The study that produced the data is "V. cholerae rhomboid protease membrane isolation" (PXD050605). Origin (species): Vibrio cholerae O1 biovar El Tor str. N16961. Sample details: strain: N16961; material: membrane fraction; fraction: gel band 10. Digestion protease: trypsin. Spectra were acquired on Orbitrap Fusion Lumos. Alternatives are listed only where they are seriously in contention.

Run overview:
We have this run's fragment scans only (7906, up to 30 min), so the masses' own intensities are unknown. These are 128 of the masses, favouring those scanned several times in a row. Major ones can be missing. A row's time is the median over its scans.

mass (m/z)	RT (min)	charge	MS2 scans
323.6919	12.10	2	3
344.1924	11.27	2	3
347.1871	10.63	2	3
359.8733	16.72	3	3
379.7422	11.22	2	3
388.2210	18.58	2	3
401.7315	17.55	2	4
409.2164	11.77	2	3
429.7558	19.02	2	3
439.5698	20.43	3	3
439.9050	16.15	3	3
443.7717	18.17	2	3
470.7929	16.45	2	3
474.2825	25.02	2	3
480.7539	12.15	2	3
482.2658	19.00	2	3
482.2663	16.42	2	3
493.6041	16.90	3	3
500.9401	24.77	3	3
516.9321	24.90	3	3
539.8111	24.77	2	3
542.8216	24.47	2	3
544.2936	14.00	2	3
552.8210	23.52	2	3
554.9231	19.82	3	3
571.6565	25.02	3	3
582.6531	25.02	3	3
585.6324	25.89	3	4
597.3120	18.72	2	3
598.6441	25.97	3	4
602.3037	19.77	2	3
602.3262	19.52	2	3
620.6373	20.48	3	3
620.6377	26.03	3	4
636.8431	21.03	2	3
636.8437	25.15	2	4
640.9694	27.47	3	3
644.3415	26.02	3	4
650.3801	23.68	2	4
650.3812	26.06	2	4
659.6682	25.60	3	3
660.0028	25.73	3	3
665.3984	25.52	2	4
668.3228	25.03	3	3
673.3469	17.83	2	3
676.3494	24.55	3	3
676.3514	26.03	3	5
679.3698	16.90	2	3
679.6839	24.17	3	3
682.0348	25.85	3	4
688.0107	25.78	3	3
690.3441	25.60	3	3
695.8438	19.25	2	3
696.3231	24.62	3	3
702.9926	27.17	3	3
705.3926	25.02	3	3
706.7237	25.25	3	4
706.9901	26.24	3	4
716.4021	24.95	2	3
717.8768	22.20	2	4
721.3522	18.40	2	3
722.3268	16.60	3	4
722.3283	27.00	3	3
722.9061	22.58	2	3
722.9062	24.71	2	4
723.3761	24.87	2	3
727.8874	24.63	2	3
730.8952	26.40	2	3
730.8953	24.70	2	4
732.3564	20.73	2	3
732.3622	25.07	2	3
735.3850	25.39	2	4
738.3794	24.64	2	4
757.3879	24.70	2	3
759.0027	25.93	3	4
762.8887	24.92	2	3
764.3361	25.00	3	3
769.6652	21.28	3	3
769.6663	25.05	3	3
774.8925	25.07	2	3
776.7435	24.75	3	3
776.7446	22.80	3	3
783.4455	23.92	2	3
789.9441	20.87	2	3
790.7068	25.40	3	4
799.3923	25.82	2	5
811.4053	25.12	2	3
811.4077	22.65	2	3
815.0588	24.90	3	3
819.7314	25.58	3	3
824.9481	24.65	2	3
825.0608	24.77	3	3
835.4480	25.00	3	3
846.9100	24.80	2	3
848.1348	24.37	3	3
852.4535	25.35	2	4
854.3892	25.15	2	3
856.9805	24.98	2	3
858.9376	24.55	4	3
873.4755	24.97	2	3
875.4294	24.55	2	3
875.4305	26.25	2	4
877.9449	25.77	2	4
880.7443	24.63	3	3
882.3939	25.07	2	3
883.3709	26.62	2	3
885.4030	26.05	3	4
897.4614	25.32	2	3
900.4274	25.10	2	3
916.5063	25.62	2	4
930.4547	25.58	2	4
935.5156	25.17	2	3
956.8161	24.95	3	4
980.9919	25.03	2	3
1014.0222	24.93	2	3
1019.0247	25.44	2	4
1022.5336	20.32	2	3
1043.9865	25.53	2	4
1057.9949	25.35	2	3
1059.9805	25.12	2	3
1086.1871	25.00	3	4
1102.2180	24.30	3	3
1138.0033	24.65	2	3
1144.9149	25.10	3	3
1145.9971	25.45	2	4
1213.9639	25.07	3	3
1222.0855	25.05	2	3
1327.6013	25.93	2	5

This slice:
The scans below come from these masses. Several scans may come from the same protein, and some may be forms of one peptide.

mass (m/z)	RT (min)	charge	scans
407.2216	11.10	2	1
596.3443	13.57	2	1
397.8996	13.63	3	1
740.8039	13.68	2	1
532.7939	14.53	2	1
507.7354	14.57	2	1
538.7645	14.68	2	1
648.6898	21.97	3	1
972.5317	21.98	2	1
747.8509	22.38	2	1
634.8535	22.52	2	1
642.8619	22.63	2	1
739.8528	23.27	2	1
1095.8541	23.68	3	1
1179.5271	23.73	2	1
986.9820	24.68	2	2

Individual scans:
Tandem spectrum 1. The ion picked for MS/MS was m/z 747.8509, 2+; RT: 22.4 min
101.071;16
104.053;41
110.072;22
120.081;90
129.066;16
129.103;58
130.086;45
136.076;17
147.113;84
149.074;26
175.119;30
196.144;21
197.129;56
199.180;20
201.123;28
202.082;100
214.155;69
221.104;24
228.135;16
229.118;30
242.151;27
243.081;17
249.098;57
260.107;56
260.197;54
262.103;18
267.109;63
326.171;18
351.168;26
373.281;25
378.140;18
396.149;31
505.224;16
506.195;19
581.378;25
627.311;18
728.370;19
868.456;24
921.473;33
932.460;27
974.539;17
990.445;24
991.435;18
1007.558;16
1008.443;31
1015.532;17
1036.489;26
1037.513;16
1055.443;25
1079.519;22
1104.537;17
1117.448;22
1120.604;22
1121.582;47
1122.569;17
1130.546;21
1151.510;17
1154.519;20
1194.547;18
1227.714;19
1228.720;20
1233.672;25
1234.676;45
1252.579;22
Top candidate: SNVDFGFTYLM[Oxidation]GK
Probability correct: 0.99
Competing matches: nothing close
From: Long-chain fatty acid transport protein (VC_1043, Q9KT62)
Assignments: y1 (147.11) | y3 (351.17) | y5 (627.31) | y6 (728.37) | y8 (932.46) | y9 (1079.52) | y10 (1194.55) | b2 (202.08) | y1-H2O (129.10) | y1-NH3 (130.09) | y8-CH4SO (868.46) | y10-CH4SO (1130.55) | M immonium (104.05) | F immonium (120.08) | Y immonium (136.08)

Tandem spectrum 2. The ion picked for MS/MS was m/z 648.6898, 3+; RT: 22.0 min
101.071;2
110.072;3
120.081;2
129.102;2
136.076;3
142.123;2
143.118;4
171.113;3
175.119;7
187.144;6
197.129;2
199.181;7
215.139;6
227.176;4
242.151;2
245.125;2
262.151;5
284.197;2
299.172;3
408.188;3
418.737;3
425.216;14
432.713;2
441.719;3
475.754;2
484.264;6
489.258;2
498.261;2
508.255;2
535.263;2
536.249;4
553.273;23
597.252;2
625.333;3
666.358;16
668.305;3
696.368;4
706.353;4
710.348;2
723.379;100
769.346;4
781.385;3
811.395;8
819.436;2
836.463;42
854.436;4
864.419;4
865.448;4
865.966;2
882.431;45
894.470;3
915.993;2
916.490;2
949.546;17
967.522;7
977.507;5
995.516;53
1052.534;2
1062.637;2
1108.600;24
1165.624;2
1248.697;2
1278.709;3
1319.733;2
Top candidate: LTATTHADAILLGLQYSR
Probability correct: 0.99
Competing matches: nothing close
From: Long-chain fatty acid transport protein (VC_1043, Q9KT62)
Assignments: y1 (175.12) | y2 (262.15) | y3 (425.22) | y4 (553.27) | y5 (666.36) | y6 (723.38) | y7 (836.46) | y7++ (418.74) | y8 (949.55) | y9 (1062.64) | y11 (1248.70) | y12 (1319.73) | y17++ (915.99) | b2 (215.14) | b6 (625.33) | b7 (696.37) | b8 (811.40) | b9 (882.43) | b9++ (441.72) | b10 (995.52) | b10++ (498.26) | b11 (1108.60) | b13 (1278.71) | y2-NH3 (245.13) | y3-NH3 (408.19) | y4-H2O (535.26) | y4-NH3 (536.25) | y6-NH3 (706.35) | y7-NH3 (819.44) | b2-H2O (197.13) | b9-H2O (864.42) | b9-H2O++ (432.71) | b10-H2O (977.51) | b10-H2O++ (489.26) | a2 (187.14) | a9 (854.44) | a10 (967.52) | LG-CO internal (143.12) | LG internal (171.11) | IL-CO internal (199.18) | IL internal (227.18) | LQ internal (242.15) | LLG internal (284.20) | GLQ internal (299.17) | Q immonium (101.07) | H immonium (110.07) | Y immonium (136.08) | y17++ M+1 (916.49)

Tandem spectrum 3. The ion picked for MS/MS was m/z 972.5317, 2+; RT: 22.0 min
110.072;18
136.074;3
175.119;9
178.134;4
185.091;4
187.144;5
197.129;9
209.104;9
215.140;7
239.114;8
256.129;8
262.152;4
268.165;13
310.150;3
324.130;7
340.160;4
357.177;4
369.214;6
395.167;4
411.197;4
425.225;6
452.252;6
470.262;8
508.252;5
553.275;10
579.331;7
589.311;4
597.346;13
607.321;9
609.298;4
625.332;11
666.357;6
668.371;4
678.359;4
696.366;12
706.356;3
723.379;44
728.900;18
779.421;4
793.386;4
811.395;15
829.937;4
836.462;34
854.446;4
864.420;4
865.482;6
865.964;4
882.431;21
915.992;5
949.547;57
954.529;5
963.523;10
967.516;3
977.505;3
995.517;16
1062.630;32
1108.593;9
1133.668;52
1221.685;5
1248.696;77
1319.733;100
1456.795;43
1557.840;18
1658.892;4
The same neutral mass as scan 2, at another charge and at about the same time. The peaks in common include that scan's y5, y6, y7, y8, y9, y11, y12 and y17++.
Top candidate: LTATTHADAILLGLQYSR
Probability correct: 0.99
Competing matches: nothing close
From: Long-chain fatty acid transport protein (VC_1043, Q9KT62)
Assignments: y1 (175.12) | y2 (262.15) | y4 (553.28) | y5 (666.36) | y6 (723.38) | y7 (836.46) | y8 (949.55) | y9 (1062.63) | y10 (1133.67) | y11 (1248.70) | y12 (1319.73) | y13 (1456.80) | y13++ (728.90) | y14 (1557.84) | y14++ (779.42) | y15 (1658.89) | y17++ (915.99) | b2 (215.14) | b6 (625.33) | b7 (696.37) | b8 (811.40) | b9 (882.43) | b10 (995.52) | b11 (1108.59) | b12 (1221.69) | y6-NH3 (706.36) | b2-H2O (197.13) | b3-H2O (268.17) | b4-H2O (369.21) | b5-H2O (470.26) | b6-H2O (607.32) | b7-H2O (678.36) | b8-H2O (793.39) | b9-H2O (864.42) | b10-H2O (977.51) | a2 (187.14) | a7 (668.37) | a10 (967.52) | precursor-H2O++ (963.52) | HA internal (209.10) | TH internal (239.11) | THA internal (310.15) | HAD internal (324.13) | TTH internal (340.16) | HADA internal (395.17) | ATTH internal (411.20) | H immonium (110.07) | Y immonium (136.07)

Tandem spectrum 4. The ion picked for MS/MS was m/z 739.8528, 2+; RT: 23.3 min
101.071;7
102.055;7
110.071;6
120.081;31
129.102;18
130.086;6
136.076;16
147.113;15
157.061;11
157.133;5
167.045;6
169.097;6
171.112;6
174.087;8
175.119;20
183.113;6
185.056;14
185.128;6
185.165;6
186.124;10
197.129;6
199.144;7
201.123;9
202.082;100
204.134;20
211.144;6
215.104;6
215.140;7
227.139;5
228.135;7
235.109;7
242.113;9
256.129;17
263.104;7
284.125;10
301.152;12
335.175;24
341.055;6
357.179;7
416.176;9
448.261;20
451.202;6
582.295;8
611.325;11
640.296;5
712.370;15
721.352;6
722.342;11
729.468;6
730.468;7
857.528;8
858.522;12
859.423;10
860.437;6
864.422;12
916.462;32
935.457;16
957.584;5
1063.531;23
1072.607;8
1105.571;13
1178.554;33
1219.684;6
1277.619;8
Against scan 1, this peptide measures about 16.00 Da lighter. Shared peaks include scan 1's b2 and y1. Shifted by that mass: scan 1's y3 to 335.18, y5 to 611.33, y6 to 712.37, y8 to 916.46, y9 to 1063.53.
Top candidate: SNVDFGFTYLMGK
Probability correct: 0.99
Competing matches: nothing close
From: Long-chain fatty acid transport protein (VC_1043, Q9KT62)
Assignments: y1 (147.11) | y2 (204.13) | y3 (335.18) | y4 (448.26) | y5 (611.33) | y6 (712.37) | y8 (916.46) | y9 (1063.53) | y10 (1178.55) | y11 (1277.62) | b2 (202.08) | b3 (301.15) | b4 (416.18) | y1-H2O (129.10) | y1-NH3 (130.09) | y2-H2O (186.12) | b2-NH3 (185.06) | b3-NH3 (284.13) | a2 (174.09) | VD internal (215.10) | DF-CO internal (235.11) | DF internal (263.10) | F immonium (120.08) | Y immonium (136.08)

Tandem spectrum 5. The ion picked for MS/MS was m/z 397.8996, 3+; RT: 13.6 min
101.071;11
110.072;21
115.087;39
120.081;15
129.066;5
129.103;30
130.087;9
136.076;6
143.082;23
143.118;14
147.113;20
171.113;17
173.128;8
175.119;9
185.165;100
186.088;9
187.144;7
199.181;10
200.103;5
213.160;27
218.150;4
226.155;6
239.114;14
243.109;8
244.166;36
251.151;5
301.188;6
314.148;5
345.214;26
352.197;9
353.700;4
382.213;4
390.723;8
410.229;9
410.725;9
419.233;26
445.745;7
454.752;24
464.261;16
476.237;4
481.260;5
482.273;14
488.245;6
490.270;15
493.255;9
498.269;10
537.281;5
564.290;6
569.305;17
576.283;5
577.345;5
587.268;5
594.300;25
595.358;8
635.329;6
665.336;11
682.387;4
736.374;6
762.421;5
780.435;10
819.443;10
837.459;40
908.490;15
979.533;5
Top candidate: IVAAGGQIHTPK
Probability correct: 0.99
Competing matches: nothing close
From: VOC domain-containing protein (VC_A0645, Q9KLU6)
Assignments: y1 (147.11) | y2 (244.17) | y3 (345.21) | y4 (482.27) | y5 (595.36) | y7 (780.44) | y7++ (390.72) | y8 (837.46) | y8++ (419.23) | y9 (908.49) | y9++ (454.75) | y10 (979.53) | y10++ (490.27) | b2 (213.16) | y1-H2O (129.10) | y1-NH3 (130.09) | y2-H2O (226.16) | y4-H2O (464.26) | y5-H2O (577.35) | y6-NH3++ (353.70) | y7-H2O (762.42) | y7-NH3++ (382.21) | y8-H2O (819.44) | y8-H2O++ (410.23) | y9-H2O++ (445.75) | y10-H2O++ (481.26) | a2 (185.17) | AA-CO internal (115.09) | AG internal (129.07) | AA internal (143.08) | VA-CO internal (143.12) | VA internal (171.11) | GQ internal (186.09) | AAG internal (200.10) | HT internal (239.11) | GGQ internal (243.11) | IH internal (251.15) | AGGQ internal (314.15) | IHT internal (352.20) | Q immonium (101.07) | H immonium (110.07)

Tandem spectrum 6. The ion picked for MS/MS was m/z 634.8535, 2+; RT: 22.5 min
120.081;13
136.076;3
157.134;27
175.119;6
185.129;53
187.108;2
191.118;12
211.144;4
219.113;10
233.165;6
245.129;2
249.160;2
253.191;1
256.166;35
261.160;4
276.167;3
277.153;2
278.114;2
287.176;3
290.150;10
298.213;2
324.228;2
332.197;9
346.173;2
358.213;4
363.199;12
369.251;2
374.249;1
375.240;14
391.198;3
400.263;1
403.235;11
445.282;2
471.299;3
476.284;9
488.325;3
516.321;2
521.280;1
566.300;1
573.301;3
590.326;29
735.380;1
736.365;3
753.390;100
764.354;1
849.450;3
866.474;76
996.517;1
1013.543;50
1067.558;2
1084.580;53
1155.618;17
Top candidate: LAAFLYNLSTR
Probability correct: 0.99
Competing matches: nothing close
From: Fumarate and nitrate reduction regulatory protein (fnr, P0C6D0)
Assignments: y1 (175.12) | y2 (276.17) | y3 (363.20) | y4 (476.28) | y5 (590.33) | y6 (753.39) | y7 (866.47) | y8 (1013.54) | y9 (1084.58) | y10 (1155.62) | b2 (185.13) | b3 (256.17) | b4 (403.24) | b5 (516.32) | y3-NH3 (346.17) | y5-NH3 (573.30) | y6-H2O (735.38) | y6-NH3 (736.37) | y7-NH3 (849.45) | y8-NH3 (996.52) | y9-NH3 (1067.56) | a2 (157.13) | a4 (375.24) | a5 (488.33) | AF-CO internal (191.12) | AF internal (219.11) | FL-CO internal (233.17) | LY-CO internal (249.16) | FL internal (261.16) | LY internal (277.15) | YN internal (278.11) | AAF internal (290.15) | AFL internal (332.20) | LYN internal (391.20) | F immonium (120.08) | Y immonium (136.08)

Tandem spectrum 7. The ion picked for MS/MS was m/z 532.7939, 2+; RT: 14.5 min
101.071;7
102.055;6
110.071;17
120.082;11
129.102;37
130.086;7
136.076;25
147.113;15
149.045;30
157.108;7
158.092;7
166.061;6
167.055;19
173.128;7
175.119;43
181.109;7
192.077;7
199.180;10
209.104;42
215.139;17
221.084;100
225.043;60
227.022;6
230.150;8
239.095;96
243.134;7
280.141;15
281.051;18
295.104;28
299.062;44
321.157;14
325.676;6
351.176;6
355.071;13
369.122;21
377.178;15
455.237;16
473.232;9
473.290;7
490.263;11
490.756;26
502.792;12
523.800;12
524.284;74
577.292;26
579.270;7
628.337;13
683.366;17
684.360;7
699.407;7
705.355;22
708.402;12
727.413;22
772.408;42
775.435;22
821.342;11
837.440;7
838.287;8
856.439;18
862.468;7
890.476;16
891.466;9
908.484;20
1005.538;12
Top candidate: RAELSAVYR
Probability correct: 0.99
Competing matches: nothing close
From: AcrA/AcrE family protein (VC_A0639, Q9KLV2)
Assignments: y1 (175.12) | y6 (708.40) | y7 (837.44) | y8 (908.48) | b6 (628.34) | b7 (727.41) | b8 (890.48) | y1-H2O (157.11) | y1-NH3 (158.09) | y2-NH3 (321.16) | y8-NH3 (891.47) | precursor-H2O++ (523.80) | precursor-NH3++ (524.28) | E immonium (102.06) | Y immonium (136.08)

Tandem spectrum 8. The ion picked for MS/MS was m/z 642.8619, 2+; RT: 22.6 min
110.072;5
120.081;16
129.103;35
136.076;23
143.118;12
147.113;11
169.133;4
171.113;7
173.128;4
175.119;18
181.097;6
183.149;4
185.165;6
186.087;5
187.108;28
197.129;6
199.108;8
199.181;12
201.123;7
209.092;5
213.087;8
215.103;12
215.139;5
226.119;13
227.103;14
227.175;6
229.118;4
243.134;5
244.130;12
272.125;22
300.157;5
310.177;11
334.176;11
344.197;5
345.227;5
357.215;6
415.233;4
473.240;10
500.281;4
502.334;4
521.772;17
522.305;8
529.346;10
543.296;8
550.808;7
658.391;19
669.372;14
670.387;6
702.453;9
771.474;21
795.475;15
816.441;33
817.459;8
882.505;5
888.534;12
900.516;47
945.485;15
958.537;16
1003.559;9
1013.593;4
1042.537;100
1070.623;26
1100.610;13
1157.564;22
Top candidate: DVGIEIEAIAVR
Probability correct: 0.99
Competing matches: nothing close
From: Translation initiation inhibitor (VC_2512, Q9KP64)
Assignments: y1 (175.12) | y3 (345.23) | y5 (529.35) | y6 (658.39) | y7 (771.47) | y8 (900.52) | y9 (1013.59) | y10 (1070.62) | b2 (215.10) | b3 (272.13) | y8-H2O (882.51) | a2 (187.11) | a3 (244.13) | GIE internal (300.16)
Probably co-isolated: KDPEFFSFLR [z=2] - y4 (522.31) | y5 (669.37) | y6 (816.44) | y7 (945.49) | y8 (1042.54) | y9 (1157.56)

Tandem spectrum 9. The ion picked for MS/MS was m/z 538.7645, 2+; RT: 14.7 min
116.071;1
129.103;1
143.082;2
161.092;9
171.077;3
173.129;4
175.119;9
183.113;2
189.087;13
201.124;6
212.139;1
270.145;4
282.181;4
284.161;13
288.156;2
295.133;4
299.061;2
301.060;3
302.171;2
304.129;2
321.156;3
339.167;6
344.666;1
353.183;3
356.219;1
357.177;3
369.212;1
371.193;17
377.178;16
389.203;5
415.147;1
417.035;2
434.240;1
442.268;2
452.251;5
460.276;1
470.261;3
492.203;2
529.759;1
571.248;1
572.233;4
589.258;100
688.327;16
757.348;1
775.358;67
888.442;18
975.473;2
Top candidate: TSISVPDSDR
Probability correct: 0.99
Competing matches: nothing close
From: Long-chain fatty acid transport protein (VC_1043, Q9KT62)
Assignments: y1 (175.12) | y3 (377.18) | y4 (492.20) | y5 (589.26) | y5++ (295.13) | y6 (688.33) | y6++ (344.67) | y7 (775.36) | y8 (888.44) | y9 (975.47) | b2 (189.09) | b3 (302.17) | b4 (389.20) | y5-H2O (571.25) | y5-NH3 (572.23) | y7-H2O (757.35) | b2-H2O (171.08) | b3-H2O (284.16) | b4-H2O (371.19) | b5-H2O (470.26) | a2 (161.09) | precursor-H2O++ (529.76) | SI-CO internal (173.13) | SI-H2O internal (183.11) | SI internal (201.12) | SIS-H2O internal (270.15) | SIS internal (288.16) | PDSD internal (415.15)

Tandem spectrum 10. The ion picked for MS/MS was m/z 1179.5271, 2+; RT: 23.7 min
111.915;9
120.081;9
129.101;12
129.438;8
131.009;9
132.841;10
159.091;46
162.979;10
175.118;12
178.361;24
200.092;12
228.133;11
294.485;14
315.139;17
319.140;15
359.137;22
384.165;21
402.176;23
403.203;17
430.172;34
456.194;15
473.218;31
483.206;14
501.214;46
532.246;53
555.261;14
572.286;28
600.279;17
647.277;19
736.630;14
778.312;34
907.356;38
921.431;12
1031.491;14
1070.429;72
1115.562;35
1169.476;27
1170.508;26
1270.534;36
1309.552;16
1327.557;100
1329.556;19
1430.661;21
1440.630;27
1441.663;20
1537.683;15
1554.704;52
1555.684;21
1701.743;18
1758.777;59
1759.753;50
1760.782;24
Top candidate: ADGWAVGFNLGTVYEMDENNR
Probability correct: 0.99
Competing matches: nothing close
From: Long-chain fatty acid transport protein (VC_1043, Q9KT62)
Assignments: y1 (175.12) | y3 (403.20) | y4 (532.25) | y5 (647.28) | y6 (778.31) | y7 (907.36) | y8 (1070.43) | y9 (1169.48) | y10 (1270.53) | y11 (1327.56) | y12 (1440.63) | y13 (1554.70) | y14 (1701.74) | y15 (1758.78) | b4 (430.17) | b5 (501.21) | b6 (600.28) | b10 (1031.49) | y11-H2O (1309.55) | y13-NH3 (1537.68) | b5-H2O (483.21) | a4 (402.18) | a6 (572.29) | precursor-H2O++ (1170.51) | NL internal (228.13) | GFN internal (319.14) | DGW internal (359.14) | F immonium (120.08) | W immonium (159.09)

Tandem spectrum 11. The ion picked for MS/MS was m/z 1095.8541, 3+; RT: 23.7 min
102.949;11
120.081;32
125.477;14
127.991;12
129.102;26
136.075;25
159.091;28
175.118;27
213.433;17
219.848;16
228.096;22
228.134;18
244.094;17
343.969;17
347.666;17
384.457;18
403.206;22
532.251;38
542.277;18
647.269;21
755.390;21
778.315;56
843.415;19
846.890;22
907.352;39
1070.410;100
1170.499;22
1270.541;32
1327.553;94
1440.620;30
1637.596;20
Relative to scan 10, the neutral mass is about 927.50 Da heavier. The peaks in common include scan 10's y4, y5, y6, y7, y8, y10, y11 and y12.
Top candidate: GTSLLNVDKADGWAVGFNLGTVYEMDENNR
Probability correct: 0.90
Competing matches: nothing close
From: Long-chain fatty acid transport protein (VC_1043, Q9KT62)
Assignments: y1 (175.12) | y3 (403.21) | y4 (532.25) | y5 (647.27) | y6 (778.32) | y7 (907.35) | y8 (1070.41) | y10 (1270.54) | y11 (1327.55) | y12 (1440.62) | y21-H2O++ (1170.50) | b3-H2O (228.10) | b15-H2O++ (755.39) | LN internal (228.13) | EN internal (244.09) | F immonium (120.08) | Y immonium (136.08) | W immonium (159.09)

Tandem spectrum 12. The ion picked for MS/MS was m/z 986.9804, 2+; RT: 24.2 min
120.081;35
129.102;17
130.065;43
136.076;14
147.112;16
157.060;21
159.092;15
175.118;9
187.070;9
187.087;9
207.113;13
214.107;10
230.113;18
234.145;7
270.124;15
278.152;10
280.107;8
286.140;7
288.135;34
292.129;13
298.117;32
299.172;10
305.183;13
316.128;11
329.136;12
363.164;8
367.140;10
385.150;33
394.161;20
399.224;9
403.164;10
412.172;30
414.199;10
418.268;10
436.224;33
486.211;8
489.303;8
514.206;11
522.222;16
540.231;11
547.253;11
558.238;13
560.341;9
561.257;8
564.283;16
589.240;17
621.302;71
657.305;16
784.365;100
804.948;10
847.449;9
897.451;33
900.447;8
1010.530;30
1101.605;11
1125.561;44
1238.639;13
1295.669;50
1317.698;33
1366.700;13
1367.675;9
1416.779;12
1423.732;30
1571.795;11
Top candidate: EWSFGAGLDLIYGQGTMK
Probability correct: 0.99
Competing matches: nothing close
From: Long-chain fatty acid transport protein (VC_1043, Q9KT62)
Assignments: y1 (147.11) | y2 (278.15) | y4 (436.22) | y5 (564.28) | y6 (621.30) | y7 (784.37) | y8 (897.45) | y9 (1010.53) | y10 (1125.56) | y11 (1238.64) | y12 (1295.67) | y13 (1366.70) | y14 (1423.73) | b2 (316.13) | b3 (403.16) | y1-H2O (129.10) | y5-NH3 (547.25) | b2-H2O (298.12) | b3-H2O (385.15) | b5-H2O (589.24) | a2 (288.14) | GLD internal (286.14) | SFG internal (292.13) | GAGL internal (299.17) | SFGA internal (363.16) | GLDL internal (399.22) | F immonium (120.08) | Y immonium (136.08) | W immonium (159.09)

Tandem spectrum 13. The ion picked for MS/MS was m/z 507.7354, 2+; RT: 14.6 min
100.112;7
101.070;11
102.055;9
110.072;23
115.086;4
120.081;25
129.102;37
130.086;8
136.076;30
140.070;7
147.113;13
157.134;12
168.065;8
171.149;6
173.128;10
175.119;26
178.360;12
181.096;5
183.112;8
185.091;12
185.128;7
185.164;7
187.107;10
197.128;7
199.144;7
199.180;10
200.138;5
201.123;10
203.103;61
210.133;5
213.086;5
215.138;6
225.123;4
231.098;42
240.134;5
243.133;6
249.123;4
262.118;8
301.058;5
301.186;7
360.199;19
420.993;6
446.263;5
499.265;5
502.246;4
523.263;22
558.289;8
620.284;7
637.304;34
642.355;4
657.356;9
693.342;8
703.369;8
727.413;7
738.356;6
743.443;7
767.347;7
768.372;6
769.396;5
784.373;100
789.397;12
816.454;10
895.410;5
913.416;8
Top candidate: TEFNYGQR
Probability correct: 0.99
Competing matches: nothing close
From: AcrA/AcrE family protein (VC_A0639, Q9KLV2)
Assignments: y1 (175.12) | y3 (360.20) | y4 (523.26) | y5 (637.30) | y6 (784.37) | y7 (913.42) | b2 (231.10) | y5-NH3 (620.28) | y6-NH3 (767.35) | y7-H2O (895.41) | b2-H2O (213.09) | a2 (203.10) | FN internal (262.12) | Q immonium (101.07) | E immonium (102.06) | F immonium (120.08) | Y immonium (136.08)

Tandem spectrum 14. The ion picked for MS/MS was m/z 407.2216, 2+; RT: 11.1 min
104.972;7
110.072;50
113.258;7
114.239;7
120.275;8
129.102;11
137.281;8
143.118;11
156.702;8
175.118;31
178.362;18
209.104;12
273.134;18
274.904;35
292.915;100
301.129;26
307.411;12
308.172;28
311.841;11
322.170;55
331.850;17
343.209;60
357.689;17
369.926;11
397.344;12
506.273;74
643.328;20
Top candidate: VAHYPAR
Probability correct: 0.90
Competing matches: nothing close
From: Translation initiation inhibitor (VC_2512, Q9KP64)
Assignments: y1 (175.12) | y3 (343.21) | y4 (506.27) | y5 (643.33) | y5++ (322.17) | y6++ (357.69) | b3 (308.17) | a2 (143.12) | AH internal (209.10) | HY-CO internal (273.13) | HY internal (301.13) | H immonium (110.07)

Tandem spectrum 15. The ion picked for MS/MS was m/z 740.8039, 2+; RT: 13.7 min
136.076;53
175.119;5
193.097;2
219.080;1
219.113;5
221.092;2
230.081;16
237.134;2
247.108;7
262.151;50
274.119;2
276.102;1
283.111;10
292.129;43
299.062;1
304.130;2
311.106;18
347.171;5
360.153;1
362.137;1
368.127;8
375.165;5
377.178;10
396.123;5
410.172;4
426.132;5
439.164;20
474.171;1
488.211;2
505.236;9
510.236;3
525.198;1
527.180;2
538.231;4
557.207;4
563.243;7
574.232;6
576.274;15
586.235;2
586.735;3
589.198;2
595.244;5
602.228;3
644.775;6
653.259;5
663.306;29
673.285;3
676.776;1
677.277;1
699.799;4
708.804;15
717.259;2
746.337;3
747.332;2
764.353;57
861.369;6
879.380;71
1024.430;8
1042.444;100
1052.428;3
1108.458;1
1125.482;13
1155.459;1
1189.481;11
Top candidate: AGYM[Oxidation]YDTSAQDSR
Probability correct: 0.99
Competing matches: nothing close
From: Long-chain fatty acid transport protein (VC_1043, Q9KT62)
Assignments: y1 (175.12) | y2 (262.15) | y3 (377.18) | y4 (505.24) | y5 (576.27) | y6 (663.31) | y7 (764.35) | y8 (879.38) | y9 (1042.44) | y10 (1189.48) | y10++ (595.24) | y11++ (676.78) | b3 (292.13) | b4 (439.16) | b5 (602.23) | b6 (717.26) | y3-NH3 (360.15) | y4-NH3 (488.21) | y7-H2O (746.34) | y7-NH3 (747.33) | y8-H2O (861.37) | y9-H2O (1024.43) | y10-CH4SO (1125.48) | y10-CH4SO++ (563.24) | y10-H2O++ (586.24) | y10-NH3++ (586.74) | y11-CH4SO++ (644.78) | b3-H2O (274.12) | b4-CH4SO (375.17) | b5-CH4SO (538.23) | b6-CH4SO (653.26) | b11-CH4SO (1155.46) | a5 (574.23) | precursor-CH4SO++ (708.80) | GY-CO internal (193.10) | GY internal (221.09) | YM[Oxidation]-CO internal (283.11) | YM[Oxidation] internal (311.11) | GYM[Oxidation] internal (368.13) | M[Oxidation]YD internal (426.13) | YM[Oxidation]Y internal (474.17) | M[Oxidation]YDT internal (527.18) | YM[Oxidation]YD internal (589.20) | Y immonium (136.08) | y11++ M+1 (677.28)

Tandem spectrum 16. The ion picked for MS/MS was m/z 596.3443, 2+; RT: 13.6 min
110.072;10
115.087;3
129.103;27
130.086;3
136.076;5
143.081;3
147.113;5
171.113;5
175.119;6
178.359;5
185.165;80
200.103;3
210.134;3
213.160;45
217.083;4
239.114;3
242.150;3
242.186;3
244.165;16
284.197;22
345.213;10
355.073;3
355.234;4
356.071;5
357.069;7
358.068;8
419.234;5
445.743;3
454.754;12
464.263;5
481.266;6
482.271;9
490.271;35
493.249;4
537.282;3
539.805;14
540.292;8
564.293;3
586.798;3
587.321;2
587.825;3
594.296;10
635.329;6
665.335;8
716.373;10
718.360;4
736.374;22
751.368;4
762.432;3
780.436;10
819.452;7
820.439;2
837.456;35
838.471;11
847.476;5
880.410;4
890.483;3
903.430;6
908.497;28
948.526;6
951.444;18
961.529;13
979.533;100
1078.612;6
Same neutral mass as scan 5, at another charge and at about the same time. Shared peaks include scan 5's y4, y7, y8, y8++, y9, y9++, y10 and y10++.
Top candidate: IVAAGGQIHTPK
Probability correct: 0.99
Competing matches: nothing close
From: VOC domain-containing protein (VC_A0645, Q9KLU6)
Assignments: y1 (147.11) | y2 (244.17) | y3 (345.21) | y4 (482.27) | y7 (780.44) | y8 (837.46) | y8++ (419.23) | y9 (908.50) | y9++ (454.75) | y10 (979.53) | y10++ (490.27) | y11 (1078.61) | y11++ (539.81) | b2 (213.16) | b3 (284.20) | b4 (355.23) | b9 (847.48) | b10 (948.53) | y1-H2O (129.10) | y1-NH3 (130.09) | y4-H2O (464.26) | y7-H2O (762.43) | y8-H2O (819.45) | y8-NH3 (820.44) | y9-H2O (890.48) | y9-H2O++ (445.74) | y10-H2O (961.53) | y10-H2O++ (481.27) | a2 (185.17) | precursor-NH3++ (587.83) | AA-CO internal (115.09) | AA internal (143.08) | VA internal (171.11) | AAG internal (200.10) | HT internal (239.11) | QI internal (242.15) | H immonium (110.07)

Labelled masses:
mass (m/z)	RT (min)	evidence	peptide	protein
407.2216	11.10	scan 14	VAHYPAR	Translation initiation inhibitor (Q9KP64)
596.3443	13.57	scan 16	IVAAGGQIHTPK	VOC domain-containing protein (Q9KLU6)
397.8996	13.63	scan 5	IVAAGGQIHTPK	VOC domain-containing protein (Q9KLU6)
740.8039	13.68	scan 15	AGYM[Oxidation]YDTSAQDSR	Long-chain fatty acid transport protein (Q9KT62)
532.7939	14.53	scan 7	RAELSAVYR	AcrA/AcrE family protein (Q9KLV2)
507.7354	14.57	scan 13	TEFNYGQR	AcrA/AcrE family protein (Q9KLV2)
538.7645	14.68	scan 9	TSISVPDSDR	Long-chain fatty acid transport protein (Q9KT62)
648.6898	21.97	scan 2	LTATTHADAILLGLQYSR	Long-chain fatty acid transport protein (Q9KT62)
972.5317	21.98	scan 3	LTATTHADAILLGLQYSR	Long-chain fatty acid transport protein (Q9KT62)
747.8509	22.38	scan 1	SNVDFGFTYLM[Oxidation]GK	Long-chain fatty acid transport protein (Q9KT62)
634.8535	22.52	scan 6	LAAFLYNLSTR	fnr
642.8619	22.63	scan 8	DVGIEIEAIAVR	Translation initiation inhibitor (Q9KP64)
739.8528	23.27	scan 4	SNVDFGFTYLMGK	Long-chain fatty acid transport protein (Q9KT62)
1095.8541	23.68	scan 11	GTSLLNVDKADGWAVGFNLGTVYEMDENNR	Long-chain fatty acid transport protein (Q9KT62)
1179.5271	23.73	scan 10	ADGWAVGFNLGTVYEMDENNR	Long-chain fatty acid transport protein (Q9KT62)
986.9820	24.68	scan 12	EWSFGAGLDLIYGQGTMK	Long-chain fatty acid transport protein (Q9KT62)

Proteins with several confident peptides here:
- Scans 1, 2, 3, 4, 9, 10, 11, 12 and 15: 7 peptides of Long-chain fatty acid transport protein (VC_1043, Q9KT62). These scans cover residues 170-187, 211-240, 347-369, 384-396 and 409-426 of its 428 residues.
- Scans 7 and 13: 2 peptides of AcrA/AcrE family protein (VC_A0639, Q9KLV2). These scans cover residues 263-270 and 283-291 of its 334 residues.
- Scans 8 and 14: 2 peptides of Translation initiation inhibitor (VC_2512, Q9KP64). These scans cover residues 100-106 and 117-128 of its 129 residues.